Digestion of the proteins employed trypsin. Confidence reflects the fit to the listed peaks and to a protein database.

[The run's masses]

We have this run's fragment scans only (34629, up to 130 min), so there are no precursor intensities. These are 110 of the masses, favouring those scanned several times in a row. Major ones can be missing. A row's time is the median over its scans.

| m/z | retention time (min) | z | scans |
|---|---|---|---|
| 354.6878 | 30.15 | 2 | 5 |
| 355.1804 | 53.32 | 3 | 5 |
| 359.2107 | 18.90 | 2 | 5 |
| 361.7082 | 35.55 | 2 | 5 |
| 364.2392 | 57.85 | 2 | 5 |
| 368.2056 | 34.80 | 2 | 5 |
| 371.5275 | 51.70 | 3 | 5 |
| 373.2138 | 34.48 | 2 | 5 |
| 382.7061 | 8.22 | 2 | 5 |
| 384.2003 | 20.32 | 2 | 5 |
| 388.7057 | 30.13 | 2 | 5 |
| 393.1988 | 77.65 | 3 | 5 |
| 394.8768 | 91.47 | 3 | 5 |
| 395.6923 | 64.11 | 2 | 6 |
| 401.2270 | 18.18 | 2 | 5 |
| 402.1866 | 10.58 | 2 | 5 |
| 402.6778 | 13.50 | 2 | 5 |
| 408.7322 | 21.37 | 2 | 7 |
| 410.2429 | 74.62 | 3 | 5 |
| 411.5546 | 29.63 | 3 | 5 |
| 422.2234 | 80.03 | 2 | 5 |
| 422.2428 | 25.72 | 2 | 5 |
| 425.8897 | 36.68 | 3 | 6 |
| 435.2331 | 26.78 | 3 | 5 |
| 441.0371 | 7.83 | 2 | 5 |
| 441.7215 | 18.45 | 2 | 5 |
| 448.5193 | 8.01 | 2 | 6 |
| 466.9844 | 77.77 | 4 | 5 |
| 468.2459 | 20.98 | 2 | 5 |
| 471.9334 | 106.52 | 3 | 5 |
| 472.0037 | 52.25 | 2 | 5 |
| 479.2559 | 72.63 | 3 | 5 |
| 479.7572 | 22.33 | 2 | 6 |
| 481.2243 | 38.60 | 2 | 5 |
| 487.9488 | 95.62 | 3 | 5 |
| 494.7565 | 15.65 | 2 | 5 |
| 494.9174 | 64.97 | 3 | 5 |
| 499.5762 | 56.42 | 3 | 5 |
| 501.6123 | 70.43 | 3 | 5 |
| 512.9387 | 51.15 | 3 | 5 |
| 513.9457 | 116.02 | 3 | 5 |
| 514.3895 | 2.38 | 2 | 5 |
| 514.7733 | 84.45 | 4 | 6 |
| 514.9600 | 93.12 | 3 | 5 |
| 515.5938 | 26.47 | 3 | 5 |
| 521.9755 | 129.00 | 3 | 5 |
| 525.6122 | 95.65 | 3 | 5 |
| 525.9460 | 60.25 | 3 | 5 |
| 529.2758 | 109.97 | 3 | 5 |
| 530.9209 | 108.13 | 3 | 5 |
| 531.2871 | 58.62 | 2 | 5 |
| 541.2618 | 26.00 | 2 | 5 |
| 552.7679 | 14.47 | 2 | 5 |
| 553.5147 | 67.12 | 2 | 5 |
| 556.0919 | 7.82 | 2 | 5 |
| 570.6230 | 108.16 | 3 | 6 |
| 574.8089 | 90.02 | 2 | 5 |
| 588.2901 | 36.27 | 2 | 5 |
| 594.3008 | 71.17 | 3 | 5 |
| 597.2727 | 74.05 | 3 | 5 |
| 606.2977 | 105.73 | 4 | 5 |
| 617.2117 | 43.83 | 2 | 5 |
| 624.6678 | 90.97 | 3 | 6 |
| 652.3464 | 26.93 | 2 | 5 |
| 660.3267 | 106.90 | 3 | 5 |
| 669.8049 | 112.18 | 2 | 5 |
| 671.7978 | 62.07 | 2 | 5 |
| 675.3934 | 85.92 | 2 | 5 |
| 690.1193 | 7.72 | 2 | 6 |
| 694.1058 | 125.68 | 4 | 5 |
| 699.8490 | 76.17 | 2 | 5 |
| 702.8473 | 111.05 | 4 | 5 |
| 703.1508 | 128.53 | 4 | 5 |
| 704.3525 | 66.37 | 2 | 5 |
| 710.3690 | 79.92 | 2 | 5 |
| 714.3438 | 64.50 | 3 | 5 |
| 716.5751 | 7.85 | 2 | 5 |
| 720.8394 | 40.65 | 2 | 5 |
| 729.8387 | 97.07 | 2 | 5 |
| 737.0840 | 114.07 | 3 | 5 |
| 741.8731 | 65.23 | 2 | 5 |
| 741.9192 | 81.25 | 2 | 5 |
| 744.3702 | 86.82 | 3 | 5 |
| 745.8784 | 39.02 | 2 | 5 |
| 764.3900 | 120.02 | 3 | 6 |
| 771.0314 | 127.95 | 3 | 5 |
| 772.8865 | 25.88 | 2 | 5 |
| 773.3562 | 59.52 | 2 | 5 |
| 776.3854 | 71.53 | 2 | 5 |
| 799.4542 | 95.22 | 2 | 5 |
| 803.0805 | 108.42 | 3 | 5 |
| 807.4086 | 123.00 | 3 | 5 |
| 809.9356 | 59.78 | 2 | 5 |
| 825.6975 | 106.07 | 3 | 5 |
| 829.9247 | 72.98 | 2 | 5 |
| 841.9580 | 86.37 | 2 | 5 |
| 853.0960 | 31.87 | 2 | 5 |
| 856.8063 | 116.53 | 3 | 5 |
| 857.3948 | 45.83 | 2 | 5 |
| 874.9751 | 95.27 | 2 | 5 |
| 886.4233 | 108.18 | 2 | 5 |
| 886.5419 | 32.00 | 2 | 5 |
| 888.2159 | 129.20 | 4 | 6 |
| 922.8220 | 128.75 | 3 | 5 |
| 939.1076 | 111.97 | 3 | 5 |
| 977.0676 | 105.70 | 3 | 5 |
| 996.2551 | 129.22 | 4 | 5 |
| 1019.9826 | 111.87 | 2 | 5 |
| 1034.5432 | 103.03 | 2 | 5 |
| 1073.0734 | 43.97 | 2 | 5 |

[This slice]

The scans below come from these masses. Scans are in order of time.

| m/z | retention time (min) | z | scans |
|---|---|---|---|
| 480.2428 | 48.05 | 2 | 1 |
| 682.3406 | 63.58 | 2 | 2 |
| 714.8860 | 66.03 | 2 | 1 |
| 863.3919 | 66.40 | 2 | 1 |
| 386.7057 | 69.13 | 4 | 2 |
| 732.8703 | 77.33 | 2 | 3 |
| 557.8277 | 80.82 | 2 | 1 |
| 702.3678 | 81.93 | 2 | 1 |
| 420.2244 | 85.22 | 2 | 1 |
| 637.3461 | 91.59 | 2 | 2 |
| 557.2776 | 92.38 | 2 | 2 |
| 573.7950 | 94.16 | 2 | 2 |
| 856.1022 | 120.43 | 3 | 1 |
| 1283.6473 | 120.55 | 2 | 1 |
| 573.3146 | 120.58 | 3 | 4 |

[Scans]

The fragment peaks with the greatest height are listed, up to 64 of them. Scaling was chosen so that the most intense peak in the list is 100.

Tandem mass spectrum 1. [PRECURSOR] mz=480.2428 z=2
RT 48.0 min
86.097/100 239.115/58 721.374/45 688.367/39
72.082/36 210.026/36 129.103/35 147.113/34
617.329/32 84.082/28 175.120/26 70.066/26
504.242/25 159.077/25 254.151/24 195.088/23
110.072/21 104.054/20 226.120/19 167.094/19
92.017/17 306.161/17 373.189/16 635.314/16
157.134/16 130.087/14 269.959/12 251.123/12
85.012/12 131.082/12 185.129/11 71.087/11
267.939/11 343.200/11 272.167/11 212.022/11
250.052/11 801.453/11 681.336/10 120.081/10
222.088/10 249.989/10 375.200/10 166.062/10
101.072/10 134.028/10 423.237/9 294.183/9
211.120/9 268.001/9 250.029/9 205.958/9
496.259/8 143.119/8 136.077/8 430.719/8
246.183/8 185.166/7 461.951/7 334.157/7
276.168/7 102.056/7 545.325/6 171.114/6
Suggested sequence: THPQFMAK
Conf.: highly likely, 90%
Explained peaks: 239.115 -> b2, 721.374 -> y6, 129.103 -> y1-H2O, 147.113 -> y1, 84.082 -> immonium K-NH3, 70.066 -> immonium P, 110.072 -> immonium H, 104.054 -> immonium M, 373.189 -> internal PQF, 130.087 -> y1-NH3, 120.081 -> immonium F, 101.072 -> immonium Q, 211.120 -> a2, 496.259 -> y4

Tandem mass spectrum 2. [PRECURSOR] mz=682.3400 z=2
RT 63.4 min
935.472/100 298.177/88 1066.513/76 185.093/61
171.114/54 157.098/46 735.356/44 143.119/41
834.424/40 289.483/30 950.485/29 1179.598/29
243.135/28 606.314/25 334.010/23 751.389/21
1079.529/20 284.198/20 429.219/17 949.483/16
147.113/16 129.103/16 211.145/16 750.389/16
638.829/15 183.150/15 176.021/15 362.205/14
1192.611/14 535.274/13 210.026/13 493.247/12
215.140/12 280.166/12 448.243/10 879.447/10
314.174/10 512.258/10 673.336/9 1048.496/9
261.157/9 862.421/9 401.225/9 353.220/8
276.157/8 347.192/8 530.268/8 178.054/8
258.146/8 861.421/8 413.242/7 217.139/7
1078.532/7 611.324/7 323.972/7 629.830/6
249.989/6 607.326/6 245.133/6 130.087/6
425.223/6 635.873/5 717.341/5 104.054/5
Suggested sequence: SPLMTVEASTAEK
Conf.: almost certain, 99%
Explained peaks: 935.472 -> y9, 298.177 -> b3, 1066.513 -> y10, 185.093 -> b2, 157.098 -> a2, 735.356 -> y7, 834.424 -> y8, 1179.598 -> y11, 606.314 -> y6, 429.219 -> b4, 147.113 -> y1, 129.103 -> y1-H2O, 211.145 -> internal PL, 638.829 -> y12²⁺, 183.150 -> internal PL-CO, 535.274 -> y5, 280.166 -> b3-H2O, 448.243 -> y4, 512.258 -> b5-H2O, 673.336 -> parent-H2O²⁺, 1048.496 -> y10-H2O, 401.225 -> a4, 276.157 -> y2, 347.192 -> y3, 530.268 -> b5, 258.146 -> y2-H2O, 217.139 -> internal LM-CO, 611.324 -> b6-H2O, 629.830 -> y12-H2O²⁺, 245.133 -> internal LM, 130.087 -> y1-NH3, 717.341 -> y7-H2O, 104.054 -> immonium M
Looks chimeric with: AVLEAQGSIMTNK (2+), giving 171.114 -> b2, 261.157 -> y2, 284.198 -> b3, 362.205 -> y3, 413.242 -> b4, 493.247 -> y4, 750.389 -> y7, 949.483 -> y9, 1078.532 -> y10

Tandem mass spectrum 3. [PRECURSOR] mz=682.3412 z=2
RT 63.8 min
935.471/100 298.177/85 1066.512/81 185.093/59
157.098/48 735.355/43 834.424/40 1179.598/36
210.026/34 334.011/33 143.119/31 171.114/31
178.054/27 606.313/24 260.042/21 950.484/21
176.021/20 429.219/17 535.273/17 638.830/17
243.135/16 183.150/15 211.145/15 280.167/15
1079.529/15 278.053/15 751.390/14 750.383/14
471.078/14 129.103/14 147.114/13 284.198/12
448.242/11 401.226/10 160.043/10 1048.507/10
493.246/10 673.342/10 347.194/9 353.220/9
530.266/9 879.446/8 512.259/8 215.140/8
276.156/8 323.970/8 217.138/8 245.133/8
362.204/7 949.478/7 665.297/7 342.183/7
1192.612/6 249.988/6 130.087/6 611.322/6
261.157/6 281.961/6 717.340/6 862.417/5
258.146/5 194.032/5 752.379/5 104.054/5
The same precursor as scan 2 and at about the same time. Shared peaks include scan 2's y5, y6, y7, y8, y9, y10, y11 and y12²⁺.
Suggested sequence: SPLMTVEASTAEK
Conf.: almost certain, 99%
Explained peaks: 935.471 -> y9, 298.177 -> b3, 1066.512 -> y10, 185.093 -> b2, 157.098 -> a2, 735.355 -> y7, 834.424 -> y8, 1179.598 -> y11, 606.313 -> y6, 429.219 -> b4, 535.273 -> y5, 638.830 -> y12²⁺, 183.150 -> internal PL-CO, 211.145 -> internal PL, 280.167 -> b3-H2O, 129.103 -> y1-H2O, 147.114 -> y1, 448.242 -> y4, 401.226 -> a4, 1048.507 -> y10-H2O, 673.342 -> parent-H2O²⁺, 347.194 -> y3, 530.266 -> b5, 512.259 -> b5-H2O, 276.156 -> y2, 217.138 -> internal LM-CO, 245.133 -> internal LM, 342.183 -> internal PLM, 130.087 -> y1-NH3, 611.322 -> b6-H2O, 717.340 -> y7-H2O, 258.146 -> y2-H2O, 104.054 -> immonium M
Looks chimeric with: AVLEAQGSIMTNK (2+), giving 171.114 -> b2, 261.157 -> y2, 284.198 -> b3, 362.204 -> y3, 493.246 -> y4, 750.383 -> y7, 949.478 -> y9

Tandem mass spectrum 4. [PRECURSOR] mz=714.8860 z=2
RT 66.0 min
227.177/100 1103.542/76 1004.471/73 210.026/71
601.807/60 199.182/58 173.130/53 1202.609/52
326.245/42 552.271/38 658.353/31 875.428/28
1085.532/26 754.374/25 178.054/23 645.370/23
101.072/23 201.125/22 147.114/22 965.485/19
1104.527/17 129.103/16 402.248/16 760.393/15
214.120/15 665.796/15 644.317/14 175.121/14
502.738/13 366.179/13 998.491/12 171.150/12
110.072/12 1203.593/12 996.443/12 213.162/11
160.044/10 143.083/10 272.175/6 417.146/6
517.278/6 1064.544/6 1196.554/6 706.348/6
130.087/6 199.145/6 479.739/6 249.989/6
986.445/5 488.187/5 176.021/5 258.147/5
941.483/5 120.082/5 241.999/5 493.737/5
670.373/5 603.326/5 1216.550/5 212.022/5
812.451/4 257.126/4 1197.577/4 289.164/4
Suggested sequence: ILVVEDDKDLNR
Conf.: almost certain, 99%
Explained peaks: 227.177 -> b2, 1103.542 -> y9, 1004.471 -> y8, 601.807 -> y10²⁺, 199.182 -> a2, 1202.609 -> y10, 326.245 -> b3, 552.271 -> y9²⁺, 658.353 -> y11²⁺, 875.428 -> y7, 1085.532 -> y9-H2O, 645.370 -> y5, 402.248 -> y3, 760.393 -> y6, 175.121 -> y1, 502.738 -> y8²⁺, 171.150 -> internal VV-CO, 213.162 -> internal LV, 517.278 -> y4, 199.145 -> internal VV, 493.737 -> y8-H2O²⁺, 289.164 -> y2

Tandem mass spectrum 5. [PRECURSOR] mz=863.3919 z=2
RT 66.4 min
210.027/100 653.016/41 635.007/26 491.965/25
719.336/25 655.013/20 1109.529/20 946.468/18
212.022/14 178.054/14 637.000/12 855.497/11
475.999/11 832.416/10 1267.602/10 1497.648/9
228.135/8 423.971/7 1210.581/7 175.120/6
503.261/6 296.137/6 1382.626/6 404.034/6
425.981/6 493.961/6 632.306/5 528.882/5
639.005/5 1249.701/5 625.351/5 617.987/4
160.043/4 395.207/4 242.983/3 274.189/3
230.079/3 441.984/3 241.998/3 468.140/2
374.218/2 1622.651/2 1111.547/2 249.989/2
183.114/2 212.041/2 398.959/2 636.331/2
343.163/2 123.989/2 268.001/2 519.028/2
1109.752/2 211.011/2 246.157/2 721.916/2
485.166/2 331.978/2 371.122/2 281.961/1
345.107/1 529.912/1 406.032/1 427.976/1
Suggested sequence: INDDGTYNLSEEQAR isolated at M+1
Conf.: almost certain, 99%
Explained peaks: 719.336 -> y6, 1109.529 -> y9, 946.468 -> y8, 832.416 -> y7, 1267.602 -> y11, 1497.648 -> y13, 228.135 -> b2, 1210.581 -> y10, 175.120 -> y1, 503.261 -> y4, 1382.626 -> y12, 632.306 -> y5, 374.218 -> y3, 343.163 -> b3, 246.157 -> y2, 345.107 -> internal NDD

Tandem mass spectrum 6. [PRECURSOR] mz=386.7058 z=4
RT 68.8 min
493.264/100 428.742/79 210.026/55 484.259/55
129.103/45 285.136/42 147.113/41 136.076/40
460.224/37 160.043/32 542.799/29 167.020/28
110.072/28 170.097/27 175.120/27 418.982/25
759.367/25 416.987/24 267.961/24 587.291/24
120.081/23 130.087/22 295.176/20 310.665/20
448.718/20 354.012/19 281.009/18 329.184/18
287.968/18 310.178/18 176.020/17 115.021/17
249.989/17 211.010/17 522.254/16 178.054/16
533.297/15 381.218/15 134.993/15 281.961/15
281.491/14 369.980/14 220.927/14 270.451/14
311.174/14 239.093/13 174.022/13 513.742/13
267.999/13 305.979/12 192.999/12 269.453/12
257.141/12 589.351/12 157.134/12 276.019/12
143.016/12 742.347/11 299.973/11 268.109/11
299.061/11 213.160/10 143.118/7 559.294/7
Suggested sequence: KAEMVELRPSGGNR
Conf.: highly likely, 90%
Explained peaks: 493.264 -> y9²⁺, 428.742 -> y8²⁺, 484.259 -> y9-H2O²⁺, 460.224 -> b4, 542.799 -> y10²⁺, 175.120 -> y1, 587.291 -> y6, 329.184 -> b3, 311.174 -> b3-H2O, 559.294 -> b5

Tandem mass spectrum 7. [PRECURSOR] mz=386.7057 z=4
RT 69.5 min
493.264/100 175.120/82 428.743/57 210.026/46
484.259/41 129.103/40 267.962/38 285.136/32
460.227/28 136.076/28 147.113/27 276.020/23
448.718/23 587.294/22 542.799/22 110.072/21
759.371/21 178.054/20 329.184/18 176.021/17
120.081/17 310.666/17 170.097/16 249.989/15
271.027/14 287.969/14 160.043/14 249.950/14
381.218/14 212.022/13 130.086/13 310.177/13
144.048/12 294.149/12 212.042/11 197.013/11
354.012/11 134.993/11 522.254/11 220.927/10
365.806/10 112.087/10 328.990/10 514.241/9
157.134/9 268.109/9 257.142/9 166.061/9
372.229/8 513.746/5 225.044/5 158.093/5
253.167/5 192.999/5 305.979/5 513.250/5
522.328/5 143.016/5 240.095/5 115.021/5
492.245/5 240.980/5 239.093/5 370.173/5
The same precursor as scan 6. The peaks in common include scan 6's b3, b4, y1, y6, y8²⁺, y9²⁺ and y10²⁺.
Suggested sequence: KAEMVELRPSGGNR
Conf.: highly likely, 90%
Explained peaks: 493.264 -> y9²⁺, 175.120 -> y1, 428.743 -> y8²⁺, 484.259 -> y9-H2O²⁺, 460.227 -> b4, 587.294 -> y6, 542.799 -> y10²⁺, 329.184 -> b3, 294.149 -> y6²⁺, 112.087 -> immonium R-NH3, 158.093 -> y1-NH3

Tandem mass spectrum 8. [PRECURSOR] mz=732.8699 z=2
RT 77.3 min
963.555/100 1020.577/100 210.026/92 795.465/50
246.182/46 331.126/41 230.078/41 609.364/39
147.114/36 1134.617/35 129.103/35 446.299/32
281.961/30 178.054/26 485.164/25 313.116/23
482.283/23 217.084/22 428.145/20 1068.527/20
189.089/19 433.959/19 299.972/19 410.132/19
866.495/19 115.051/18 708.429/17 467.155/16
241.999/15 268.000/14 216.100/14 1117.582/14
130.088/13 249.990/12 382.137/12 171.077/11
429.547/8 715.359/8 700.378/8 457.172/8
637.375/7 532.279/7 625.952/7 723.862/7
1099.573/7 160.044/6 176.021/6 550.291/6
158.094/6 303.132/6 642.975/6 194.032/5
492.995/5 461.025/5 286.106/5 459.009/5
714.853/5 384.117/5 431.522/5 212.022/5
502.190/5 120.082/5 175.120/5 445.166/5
Suggested sequence: GGDTNGPASVYSIVK
Conf.: almost certain, 99%
Explained peaks: 963.555 -> y9, 1020.577 -> y10, 795.465 -> y7, 246.182 -> y2, 331.126 -> b4, 230.078 -> b3, 609.364 -> y5, 147.114 -> y1, 1134.617 -> y11, 129.103 -> y1-H2O, 446.299 -> y4, 485.164 -> b6-NH3, 313.116 -> b4-H2O, 482.283 -> y9²⁺, 217.084 -> internal DT, 428.145 -> b5-NH3, 189.089 -> internal DT-CO, 866.495 -> y8, 115.051 -> b2, 708.429 -> y6, 216.100 -> internal TN, 1117.582 -> y11-NH3, 130.088 -> y1-NH3, 723.862 -> parent-H2O²⁺, 303.132 -> a4, 502.190 -> b6, 445.166 -> b5

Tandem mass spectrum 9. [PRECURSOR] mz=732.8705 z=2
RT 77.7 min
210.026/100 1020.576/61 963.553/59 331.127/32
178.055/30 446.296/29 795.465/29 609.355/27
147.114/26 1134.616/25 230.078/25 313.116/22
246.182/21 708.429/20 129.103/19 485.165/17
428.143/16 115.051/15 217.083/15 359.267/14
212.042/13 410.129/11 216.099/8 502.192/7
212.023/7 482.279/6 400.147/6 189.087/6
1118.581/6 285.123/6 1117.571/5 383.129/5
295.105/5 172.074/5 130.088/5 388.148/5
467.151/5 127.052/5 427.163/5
The same precursor as scan 8 and at about the same time. Shared peaks include that scan's y4, y5, y6, y7, y9, y9²⁺, y10 and y11.
Suggested sequence: GGDTNGPASVYSIVK
Conf.: almost certain, 99%
Explained peaks: 1020.576 -> y10, 963.553 -> y9, 331.127 -> b4, 446.296 -> y4, 795.465 -> y7, 609.355 -> y5, 147.114 -> y1, 1134.616 -> y11, 230.078 -> b3, 313.116 -> b4-H2O, 246.182 -> y2, 708.429 -> y6, 129.103 -> y1-H2O, 485.165 -> b6-NH3, 428.143 -> b5-NH3, 115.051 -> b2, 217.083 -> internal DT, 359.267 -> y3, 216.099 -> internal TN, 502.192 -> b6, 482.279 -> y9²⁺, 189.087 -> internal DT-CO, 172.074 -> internal NG, 130.088 -> y1-NH3, 388.148 -> internal GDTN, 427.163 -> b5-H2O

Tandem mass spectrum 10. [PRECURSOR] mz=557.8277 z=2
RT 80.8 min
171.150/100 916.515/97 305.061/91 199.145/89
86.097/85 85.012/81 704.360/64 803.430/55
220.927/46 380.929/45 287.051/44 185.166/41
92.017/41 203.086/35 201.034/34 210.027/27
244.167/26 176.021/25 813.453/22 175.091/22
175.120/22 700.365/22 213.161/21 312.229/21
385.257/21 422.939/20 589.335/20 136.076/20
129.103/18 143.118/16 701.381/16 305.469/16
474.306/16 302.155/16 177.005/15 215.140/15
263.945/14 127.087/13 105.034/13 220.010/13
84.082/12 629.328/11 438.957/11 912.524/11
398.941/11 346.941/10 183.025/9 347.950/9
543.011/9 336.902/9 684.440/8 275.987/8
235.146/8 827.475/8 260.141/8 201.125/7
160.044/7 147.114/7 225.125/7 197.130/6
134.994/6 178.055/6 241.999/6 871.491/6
Suggested sequence: VVLVDDSIVR
Conf.: almost certain, 99%
Explained peaks: 171.150 -> a2, 916.515 -> y8, 199.145 -> b2, 86.097 -> immonium L/I, 704.360 -> y6, 803.430 -> y7, 175.120 -> y1, 312.229 -> b3, 589.335 -> y5, 474.306 -> y4
Looks chimeric with: AMVLAEDPLR (2+), giving 203.086 -> b2, 302.155 -> b3, 385.257 -> y3, 629.328 -> y5, 700.365 -> y6, 813.453 -> y7, 912.524 -> y8

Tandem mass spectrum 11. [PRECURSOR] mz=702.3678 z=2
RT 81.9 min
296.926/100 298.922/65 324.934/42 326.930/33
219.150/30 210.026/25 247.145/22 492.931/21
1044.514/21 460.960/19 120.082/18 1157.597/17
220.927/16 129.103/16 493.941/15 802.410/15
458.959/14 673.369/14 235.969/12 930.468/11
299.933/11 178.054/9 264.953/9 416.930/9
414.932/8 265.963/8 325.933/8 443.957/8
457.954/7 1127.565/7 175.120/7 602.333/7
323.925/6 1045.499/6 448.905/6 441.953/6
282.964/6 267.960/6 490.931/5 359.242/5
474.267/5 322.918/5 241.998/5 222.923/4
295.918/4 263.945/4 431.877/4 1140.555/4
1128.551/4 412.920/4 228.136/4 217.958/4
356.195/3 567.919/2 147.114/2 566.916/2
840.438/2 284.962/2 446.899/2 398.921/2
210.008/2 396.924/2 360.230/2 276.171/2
Suggested sequence: FVLNQEAQDLAR
Conf.: almost certain, 99%
Explained peaks: 219.150 -> a2, 247.145 -> b2, 1044.514 -> y9, 120.082 -> immonium F, 1157.597 -> y10, 802.410 -> b7, 673.369 -> y6, 930.468 -> b8, 175.120 -> y1, 602.333 -> b5, 1045.499 -> b9, 359.242 -> y3, 356.195 -> internal LNQ, 360.230 -> b3

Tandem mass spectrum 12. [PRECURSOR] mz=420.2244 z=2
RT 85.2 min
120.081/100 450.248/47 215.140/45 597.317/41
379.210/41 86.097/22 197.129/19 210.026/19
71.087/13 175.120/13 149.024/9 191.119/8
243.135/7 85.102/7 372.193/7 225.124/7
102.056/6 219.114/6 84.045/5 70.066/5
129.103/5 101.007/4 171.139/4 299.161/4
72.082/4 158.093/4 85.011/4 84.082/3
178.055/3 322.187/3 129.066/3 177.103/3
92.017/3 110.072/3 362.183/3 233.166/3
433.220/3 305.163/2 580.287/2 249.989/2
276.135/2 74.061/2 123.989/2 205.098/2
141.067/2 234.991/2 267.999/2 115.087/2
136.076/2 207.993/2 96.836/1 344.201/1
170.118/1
Suggested sequence: ELFAGFR
Conf.: almost certain, 99%
Explained peaks: 120.081 -> immonium F, 450.248 -> y4, 215.140 -> a2, 597.317 -> y5, 379.210 -> y3, 86.097 -> immonium L/I, 175.120 -> y1, 191.119 -> internal FA-CO, 243.135 -> b2, 372.193 -> b3-H2O, 225.124 -> b2-H2O, 102.056 -> a1, 219.114 -> internal FA, 84.045 -> immonium E-H2O, 299.161 -> y5²⁺, 158.093 -> y1-NH3, 322.187 -> y2, 129.066 -> internal AG, 177.103 -> internal GF-CO, 362.183 -> y3-NH3, 433.220 -> y4-NH3, 305.163 -> y2-NH3, 580.287 -> y5-NH3, 276.135 -> internal FAG, 205.098 -> internal GF

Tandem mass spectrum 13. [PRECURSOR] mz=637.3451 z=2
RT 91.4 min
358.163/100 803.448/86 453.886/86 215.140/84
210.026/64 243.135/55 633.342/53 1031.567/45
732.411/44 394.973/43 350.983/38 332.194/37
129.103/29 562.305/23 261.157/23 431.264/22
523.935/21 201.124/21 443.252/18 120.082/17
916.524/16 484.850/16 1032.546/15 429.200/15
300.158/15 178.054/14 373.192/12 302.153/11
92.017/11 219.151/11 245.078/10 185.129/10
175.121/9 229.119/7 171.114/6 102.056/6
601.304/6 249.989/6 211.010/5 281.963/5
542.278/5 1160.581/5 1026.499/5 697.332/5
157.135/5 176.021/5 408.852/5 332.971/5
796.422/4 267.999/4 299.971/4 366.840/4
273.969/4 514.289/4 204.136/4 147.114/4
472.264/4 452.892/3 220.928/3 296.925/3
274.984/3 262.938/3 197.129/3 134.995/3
Suggested sequence: LEDIAVAMVAGGK
Conf.: almost certain, 99%
Explained peaks: 358.163 -> b3, 803.448 -> y9, 215.140 -> a2, 243.135 -> b2, 633.342 -> y7, 1031.567 -> y11, 732.411 -> y8, 332.194 -> y4, 129.103 -> y1-H2O, 562.305 -> y6, 261.157 -> y3, 431.264 -> y5, 201.124 -> internal DI-CO, 916.524 -> y10, 429.200 -> internal EDIA, 300.158 -> internal DIA, 373.192 -> internal AVAM, 302.153 -> internal VAM, 245.078 -> internal ED, 185.129 -> internal IA, 229.119 -> internal DI, 171.114 -> internal AV, 102.056 -> immonium E, 157.135 -> internal IA-CO, 204.136 -> y2, 147.114 -> y1

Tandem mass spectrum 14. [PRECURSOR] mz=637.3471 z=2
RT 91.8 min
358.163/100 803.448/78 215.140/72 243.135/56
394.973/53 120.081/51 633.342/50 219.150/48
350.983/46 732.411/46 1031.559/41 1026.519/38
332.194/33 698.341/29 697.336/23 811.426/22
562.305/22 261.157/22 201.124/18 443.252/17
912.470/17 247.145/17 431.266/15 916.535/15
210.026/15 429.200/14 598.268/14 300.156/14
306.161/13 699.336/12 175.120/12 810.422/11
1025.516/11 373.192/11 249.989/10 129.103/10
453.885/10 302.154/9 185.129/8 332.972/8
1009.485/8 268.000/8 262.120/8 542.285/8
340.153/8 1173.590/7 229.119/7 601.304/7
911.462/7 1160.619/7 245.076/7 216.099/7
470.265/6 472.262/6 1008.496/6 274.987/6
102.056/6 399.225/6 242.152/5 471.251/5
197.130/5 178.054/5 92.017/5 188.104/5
The same precursor as scan 13 and at about the same time. Shared peaks include scan 13's y4, y5, y6, y7, y8, y9, y10 and y11.
Suggested sequence: LEDIAVAMVAGGK
Conf.: almost certain, 99%
Explained peaks: 358.163 -> b3, 803.448 -> y9, 215.140 -> a2, 243.135 -> b2, 633.342 -> y7, 732.411 -> y8, 1031.559 -> y11, 332.194 -> y4, 562.305 -> y6, 261.157 -> y3, 201.124 -> internal DI-CO, 443.252 -> a4, 431.266 -> y5, 916.535 -> y10, 429.200 -> internal EDIA, 300.156 -> internal DIA, 373.192 -> internal AVAM, 129.103 -> y1-H2O, 302.154 -> internal VAM, 185.129 -> internal IA, 542.285 -> b5, 340.153 -> b3-H2O, 229.119 -> internal DI, 245.076 -> internal ED, 102.056 -> immonium E, 399.225 -> internal DIAV, 242.152 -> internal AVA, 471.251 -> b4
Looks chimeric with: VFNTLVYEMR (2+), giving 175.120 -> y1, 247.145 -> b2, 306.161 -> y2, 598.268 -> y4, 697.336 -> y5, 810.422 -> y6, 1025.516 -> y8

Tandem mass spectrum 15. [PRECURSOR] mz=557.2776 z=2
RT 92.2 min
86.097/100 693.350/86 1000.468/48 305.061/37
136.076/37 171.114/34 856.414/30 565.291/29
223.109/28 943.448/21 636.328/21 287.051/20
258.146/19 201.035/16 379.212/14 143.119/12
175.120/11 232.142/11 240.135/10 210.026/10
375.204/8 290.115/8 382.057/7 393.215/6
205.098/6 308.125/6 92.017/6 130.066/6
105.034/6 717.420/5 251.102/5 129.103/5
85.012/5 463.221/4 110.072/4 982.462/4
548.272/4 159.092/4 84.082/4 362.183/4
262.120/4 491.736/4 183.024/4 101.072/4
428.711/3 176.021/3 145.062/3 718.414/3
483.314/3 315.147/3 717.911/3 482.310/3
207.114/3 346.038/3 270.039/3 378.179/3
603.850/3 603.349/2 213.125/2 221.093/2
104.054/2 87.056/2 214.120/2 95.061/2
Suggested sequence: LGSYGAWFGR
Conf.: almost certain, 99%
Explained peaks: 86.097 -> immonium L/I, 693.350 -> y6, 1000.468 -> y9, 136.076 -> immonium Y, 171.114 -> b2, 856.414 -> y7, 565.291 -> y4, 223.109 -> internal SY-CO, 943.448 -> y8, 636.328 -> y5, 258.146 -> b3, 379.212 -> y3, 143.119 -> a2, 175.120 -> y1, 232.142 -> y2, 240.135 -> b3-H2O, 290.115 -> internal GSY-H2O, 205.098 -> internal FG, 308.125 -> internal GSY, 251.102 -> internal SY, 463.221 -> y8-H2O²⁺, 982.462 -> y9-H2O, 548.272 -> parent-H2O²⁺, 159.092 -> immonium W, 362.183 -> y3-NH3, 491.736 -> y9-H2O²⁺, 428.711 -> y7²⁺, 145.062 -> internal GS, 315.147 -> internal GAW, 221.093 -> internal YG

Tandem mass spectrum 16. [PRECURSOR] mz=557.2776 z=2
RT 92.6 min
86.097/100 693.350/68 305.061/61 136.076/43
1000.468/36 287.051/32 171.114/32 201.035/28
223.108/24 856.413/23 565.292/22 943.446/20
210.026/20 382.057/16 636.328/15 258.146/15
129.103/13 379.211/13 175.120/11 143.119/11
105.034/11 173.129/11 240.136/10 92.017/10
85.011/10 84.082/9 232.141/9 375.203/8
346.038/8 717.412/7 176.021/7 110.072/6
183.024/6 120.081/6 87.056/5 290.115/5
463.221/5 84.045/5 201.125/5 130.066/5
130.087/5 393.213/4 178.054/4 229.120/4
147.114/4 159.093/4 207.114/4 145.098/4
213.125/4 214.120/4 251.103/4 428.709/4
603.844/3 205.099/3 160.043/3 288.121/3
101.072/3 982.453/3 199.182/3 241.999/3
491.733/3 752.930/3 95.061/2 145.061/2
The same precursor as scan 15 and at about the same time. The peaks in common include that scan's y3, y4, y5, y6, y7, y7²⁺, y8 and y9.
Suggested sequence: LGSYGAWFGR
Conf.: almost certain, 99%
Explained peaks: 86.097 -> immonium L/I, 693.350 -> y6, 136.076 -> immonium Y, 1000.468 -> y9, 171.114 -> b2, 223.108 -> internal SY-CO, 856.413 -> y7, 565.292 -> y4, 943.446 -> y8, 636.328 -> y5, 258.146 -> b3, 379.211 -> y3, 175.120 -> y1, 143.119 -> a2, 240.136 -> b3-H2O, 232.141 -> y2, 120.081 -> immonium F, 463.221 -> y8-H2O²⁺, 159.093 -> immonium W, 251.103 -> internal SY, 428.709 -> y7²⁺, 205.099 -> internal FG, 982.453 -> y9-H2O, 491.733 -> y9-H2O²⁺, 145.061 -> internal GS

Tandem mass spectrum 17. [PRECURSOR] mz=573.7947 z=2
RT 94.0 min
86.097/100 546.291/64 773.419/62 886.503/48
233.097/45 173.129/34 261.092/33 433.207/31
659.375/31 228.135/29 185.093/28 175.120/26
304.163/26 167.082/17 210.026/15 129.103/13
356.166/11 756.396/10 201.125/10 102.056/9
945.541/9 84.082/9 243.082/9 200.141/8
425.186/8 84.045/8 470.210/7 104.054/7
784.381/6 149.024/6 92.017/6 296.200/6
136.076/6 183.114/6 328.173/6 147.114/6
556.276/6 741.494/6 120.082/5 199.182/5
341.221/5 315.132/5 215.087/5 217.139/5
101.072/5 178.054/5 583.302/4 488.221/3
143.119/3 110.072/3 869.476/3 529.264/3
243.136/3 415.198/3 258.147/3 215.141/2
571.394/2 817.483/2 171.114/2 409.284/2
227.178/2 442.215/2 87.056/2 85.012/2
Suggested sequence: EMLNILEER
Conf.: almost certain, 99%
Explained peaks: 86.097 -> immonium L/I, 546.291 -> y4, 773.419 -> y6, 886.503 -> y7, 233.097 -> a2, 261.092 -> b2, 433.207 -> y3, 659.375 -> y5, 228.135 -> internal LN, 175.120 -> y1, 304.163 -> y2, 356.166 -> b3-H2O, 756.396 -> y6-NH3, 102.056 -> a1, 243.082 -> b2-H2O, 200.141 -> internal LN-CO, 84.045 -> immonium E-H2O, 470.210 -> b4-H2O, 104.054 -> immonium M, 199.182 -> internal IL-CO, 341.221 -> internal LNI, 488.221 -> b4, 869.476 -> y7-NH3, 529.264 -> y4-NH3, 243.136 -> internal LE, 415.198 -> y3-H2O, 215.141 -> internal LE-CO, 227.178 -> internal IL, 87.056 -> immonium N

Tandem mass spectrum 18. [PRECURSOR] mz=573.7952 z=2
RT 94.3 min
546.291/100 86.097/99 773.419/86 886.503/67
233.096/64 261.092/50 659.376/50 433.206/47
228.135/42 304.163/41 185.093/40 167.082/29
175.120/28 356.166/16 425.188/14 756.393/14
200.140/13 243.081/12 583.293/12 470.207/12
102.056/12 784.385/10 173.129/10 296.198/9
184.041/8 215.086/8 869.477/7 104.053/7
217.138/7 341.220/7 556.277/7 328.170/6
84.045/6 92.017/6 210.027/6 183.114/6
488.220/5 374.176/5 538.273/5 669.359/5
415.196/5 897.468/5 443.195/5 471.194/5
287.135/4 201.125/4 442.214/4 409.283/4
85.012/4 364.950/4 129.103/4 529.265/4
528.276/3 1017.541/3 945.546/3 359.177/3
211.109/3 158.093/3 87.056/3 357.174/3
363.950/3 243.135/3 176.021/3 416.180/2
Same precursor as scan 17 and at about the same time. Recurring here: that scan's b4, y1, y2, y3, y4, y5, y6 and y7.
Suggested sequence: EMLNILEER
Conf.: almost certain, 99%
Explained peaks: 546.291 -> y4, 86.097 -> immonium L/I, 773.419 -> y6, 886.503 -> y7, 233.096 -> a2, 261.092 -> b2, 659.376 -> y5, 433.206 -> y3, 228.135 -> internal LN, 304.163 -> y2, 175.120 -> y1, 356.166 -> b3-H2O, 756.393 -> y6-NH3, 200.140 -> internal LN-CO, 243.081 -> b2-H2O, 583.293 -> b5-H2O, 470.207 -> b4-H2O, 102.056 -> a1, 869.477 -> y7-NH3, 104.053 -> immonium M, 341.220 -> internal LNI, 84.045 -> immonium E-H2O, 488.220 -> b4, 374.176 -> b3, 415.196 -> y3-H2O, 471.194 -> b4-NH3, 287.135 -> y2-NH3, 529.265 -> y4-NH3, 528.276 -> y4-H2O, 1017.541 -> y8, 359.177 -> internal MLN, 158.093 -> y1-NH3, 87.056 -> immonium N, 243.135 -> internal LE, 416.180 -> y3-NH3

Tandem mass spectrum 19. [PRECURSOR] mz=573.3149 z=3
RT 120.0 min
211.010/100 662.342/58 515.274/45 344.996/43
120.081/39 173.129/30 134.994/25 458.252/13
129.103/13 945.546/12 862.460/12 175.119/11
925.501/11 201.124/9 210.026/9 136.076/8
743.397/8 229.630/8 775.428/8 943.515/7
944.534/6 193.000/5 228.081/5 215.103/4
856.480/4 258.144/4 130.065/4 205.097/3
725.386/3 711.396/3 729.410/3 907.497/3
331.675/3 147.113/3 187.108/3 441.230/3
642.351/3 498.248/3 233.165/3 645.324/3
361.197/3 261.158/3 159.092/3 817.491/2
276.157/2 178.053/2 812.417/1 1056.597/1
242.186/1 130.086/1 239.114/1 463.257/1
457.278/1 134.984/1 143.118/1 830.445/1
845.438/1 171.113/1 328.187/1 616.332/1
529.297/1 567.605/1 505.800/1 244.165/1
Suggested sequence: VDLKGETLSIFGPWR
Conf.: almost certain, 99%
Explained peaks: 662.342 -> y5, 515.274 -> y4, 120.081 -> immonium F, 173.129 -> internal LS-CO, 458.252 -> y3, 862.460 -> y7, 175.119 -> y1, 925.501 -> b9-H2O, 201.124 -> internal LS, 743.397 -> b7, 229.630 -> y3²⁺, 775.428 -> y6, 943.515 -> b9, 215.103 -> b2, 856.480 -> b8, 258.144 -> y4²⁺, 205.097 -> internal FG, 725.386 -> b7-H2O, 331.675 -> y5²⁺, 187.108 -> a2, 441.230 -> y3-NH3, 642.351 -> b6, 498.248 -> y4-NH3, 361.197 -> y2, 159.092 -> immonium W, 1056.597 -> b10, 242.186 -> internal LK, 463.257 -> b9-H2O²⁺, 845.438 -> y7-NH3, 328.187 -> b3

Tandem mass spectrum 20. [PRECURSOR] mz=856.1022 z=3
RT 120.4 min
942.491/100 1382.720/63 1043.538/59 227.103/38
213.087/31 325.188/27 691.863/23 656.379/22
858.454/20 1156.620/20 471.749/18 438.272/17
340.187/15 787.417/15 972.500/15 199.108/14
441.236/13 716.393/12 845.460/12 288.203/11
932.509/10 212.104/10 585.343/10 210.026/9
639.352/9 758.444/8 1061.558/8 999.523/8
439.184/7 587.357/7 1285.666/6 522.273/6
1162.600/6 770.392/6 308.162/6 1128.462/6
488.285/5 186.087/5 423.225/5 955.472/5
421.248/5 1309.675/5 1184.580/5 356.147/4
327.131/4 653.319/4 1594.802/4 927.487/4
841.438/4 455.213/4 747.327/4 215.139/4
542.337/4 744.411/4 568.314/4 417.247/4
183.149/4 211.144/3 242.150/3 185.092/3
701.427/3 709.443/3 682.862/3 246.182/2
Suggested sequence: NPIIFAMANPDPEITPEEVAEIR
Conf.: almost certain, 99%
Explained peaks: 942.491 -> y8, 1382.720 -> y12, 1043.538 -> y9, 227.103 -> internal PE, 213.087 -> internal PD, 325.188 -> b3, 691.863 -> y12²⁺, 656.379 -> b6, 858.454 -> b8, 1156.620 -> y10, 471.749 -> y8²⁺, 438.272 -> b4, 340.187 -> internal PEI, 787.417 -> b7, 972.500 -> b9, 199.108 -> internal TP, 441.236 -> internal PEIT, 716.393 -> y6, 288.203 -> y2, 212.104 -> b2, 585.343 -> b5, 639.352 -> b6-NH3, 439.184 -> internal PDPE, 587.357 -> y5, 1285.666 -> y11, 522.273 -> y9²⁺, 770.392 -> b7-NH3, 308.162 -> b3-NH3, 488.285 -> y4, 186.087 -> internal AN, 423.225 -> y7²⁺, 955.472 -> b9-NH3, 421.248 -> b4-NH3, 1184.580 -> b11, 356.147 -> internal PEE, 327.131 -> internal NPD, 653.319 -> internal PDPEIT, 1594.802 -> y14, 841.438 -> b8-NH3, 455.213 -> internal DPEI, 215.139 -> internal IT, 542.337 -> internal PIIFA, 568.314 -> b5-NH3, 417.247 -> y3, 183.149 -> internal PI-CO, 211.144 -> internal PI, 185.092 -> internal PD-CO, 682.862 -> y12-H2O²⁺

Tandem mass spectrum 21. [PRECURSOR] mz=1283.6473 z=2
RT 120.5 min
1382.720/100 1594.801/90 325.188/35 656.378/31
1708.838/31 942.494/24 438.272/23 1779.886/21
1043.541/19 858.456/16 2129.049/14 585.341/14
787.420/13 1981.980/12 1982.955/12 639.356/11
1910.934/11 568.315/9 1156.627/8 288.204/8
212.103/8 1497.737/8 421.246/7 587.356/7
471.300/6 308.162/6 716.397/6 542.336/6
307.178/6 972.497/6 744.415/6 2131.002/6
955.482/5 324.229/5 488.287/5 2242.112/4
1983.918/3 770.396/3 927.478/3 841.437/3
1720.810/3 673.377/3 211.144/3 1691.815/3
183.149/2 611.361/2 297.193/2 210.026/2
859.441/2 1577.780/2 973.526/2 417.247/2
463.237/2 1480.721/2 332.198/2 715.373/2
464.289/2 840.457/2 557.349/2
Same neutral mass as scan 20, at another charge and at about the same time. Recurring here: that scan's y4, y5, y6, y8, y9, y10, y12 and y14.
Suggested sequence: NPIIFAMANPDPEITPEEVAEIR
Conf.: almost certain, 99%
Explained peaks: 1382.720 -> y12, 1594.801 -> y14, 325.188 -> b3, 656.378 -> b6, 1708.838 -> y15, 942.494 -> y8, 438.272 -> b4, 1779.886 -> y16, 1043.541 -> y9, 858.456 -> b8, 2129.049 -> y19, 585.341 -> b5, 787.420 -> b7, 639.356 -> b6-NH3, 1910.934 -> y17, 568.315 -> b5-NH3, 1156.627 -> y10, 288.204 -> y2, 212.103 -> b2, 1497.737 -> y13, 421.246 -> b4-NH3, 587.356 -> y5, 471.300 -> internal PIIF, 308.162 -> b3-NH3, 716.397 -> y6, 542.336 -> internal PIIFA, 307.178 -> b3-H2O, 972.497 -> b9, 955.482 -> b9-NH3, 324.229 -> internal PII, 488.287 -> y4, 2242.112 -> y20, 770.396 -> b7-NH3, 841.437 -> b8-NH3, 673.377 -> internal PIIFAM, 211.144 -> internal PI, 1691.815 -> y15-NH3, 183.149 -> internal PI-CO, 297.193 -> a3, 1577.780 -> y14-NH3, 417.247 -> y3, 463.237 -> internal IFAM, 1480.721 -> y13-NH3, 332.198 -> internal IFA, 557.349 -> a5

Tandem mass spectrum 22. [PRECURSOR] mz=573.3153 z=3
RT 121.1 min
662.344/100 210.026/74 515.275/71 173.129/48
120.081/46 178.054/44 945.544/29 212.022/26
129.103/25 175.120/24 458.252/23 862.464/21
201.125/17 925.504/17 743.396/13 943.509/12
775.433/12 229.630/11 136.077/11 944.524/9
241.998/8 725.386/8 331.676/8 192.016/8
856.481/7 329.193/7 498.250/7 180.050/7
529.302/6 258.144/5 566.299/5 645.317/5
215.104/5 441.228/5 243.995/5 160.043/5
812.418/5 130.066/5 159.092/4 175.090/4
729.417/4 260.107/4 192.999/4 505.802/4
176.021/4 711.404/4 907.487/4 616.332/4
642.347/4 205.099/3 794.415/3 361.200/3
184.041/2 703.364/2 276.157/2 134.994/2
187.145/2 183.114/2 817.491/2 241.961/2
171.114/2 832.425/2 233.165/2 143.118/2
Same precursor as scan 19. The peaks in common include scan 19's y3, y3²⁺, y4, y4²⁺, y5, y5²⁺, y6 and y7.
Suggested sequence: VDLKGETLSIFGPWR
Conf.: almost certain, 99%
Explained peaks: 662.344 -> y5, 515.275 -> y4, 173.129 -> internal LS-CO, 120.081 -> immonium F, 175.120 -> y1, 458.252 -> y3, 862.464 -> y7, 201.125 -> internal LS, 925.504 -> b9-H2O, 743.396 -> b7, 943.509 -> b9, 775.433 -> y6, 229.630 -> y3²⁺, 725.386 -> b7-H2O, 331.676 -> y5²⁺, 856.481 -> b8, 498.250 -> y4-NH3, 258.144 -> y4²⁺, 645.317 -> y5-NH3, 215.104 -> b2, 441.228 -> y3-NH3, 159.092 -> immonium W, 642.347 -> b6, 205.099 -> internal FG, 361.200 -> y2, 183.114 -> internal LS-H2O

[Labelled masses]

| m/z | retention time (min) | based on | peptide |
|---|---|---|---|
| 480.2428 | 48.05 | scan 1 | THPQFMAK |
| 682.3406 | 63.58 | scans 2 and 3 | SPLMTVEASTAEK |
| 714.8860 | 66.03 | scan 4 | ILVVEDDKDLNR |
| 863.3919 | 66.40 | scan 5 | INDDGTYNLSEEQAR isolated at M+1 |
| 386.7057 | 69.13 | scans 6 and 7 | KAEMVELRPSGGNR |
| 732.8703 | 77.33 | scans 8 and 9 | GGDTNGPASVYSIVK |
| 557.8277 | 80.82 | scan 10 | VVLVDDSIVR |
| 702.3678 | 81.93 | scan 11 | FVLNQEAQDLAR |
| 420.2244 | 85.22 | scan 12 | ELFAGFR |
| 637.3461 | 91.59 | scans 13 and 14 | LEDIAVAMVAGGK |
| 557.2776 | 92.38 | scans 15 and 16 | LGSYGAWFGR |
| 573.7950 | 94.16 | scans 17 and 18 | EMLNILEER |
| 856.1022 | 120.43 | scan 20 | NPIIFAMANPDPEITPEEVAEIR |
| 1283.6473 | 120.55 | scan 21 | NPIIFAMANPDPEITPEEVAEIR |
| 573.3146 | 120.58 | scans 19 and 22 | VDLKGETLSIFGPWR |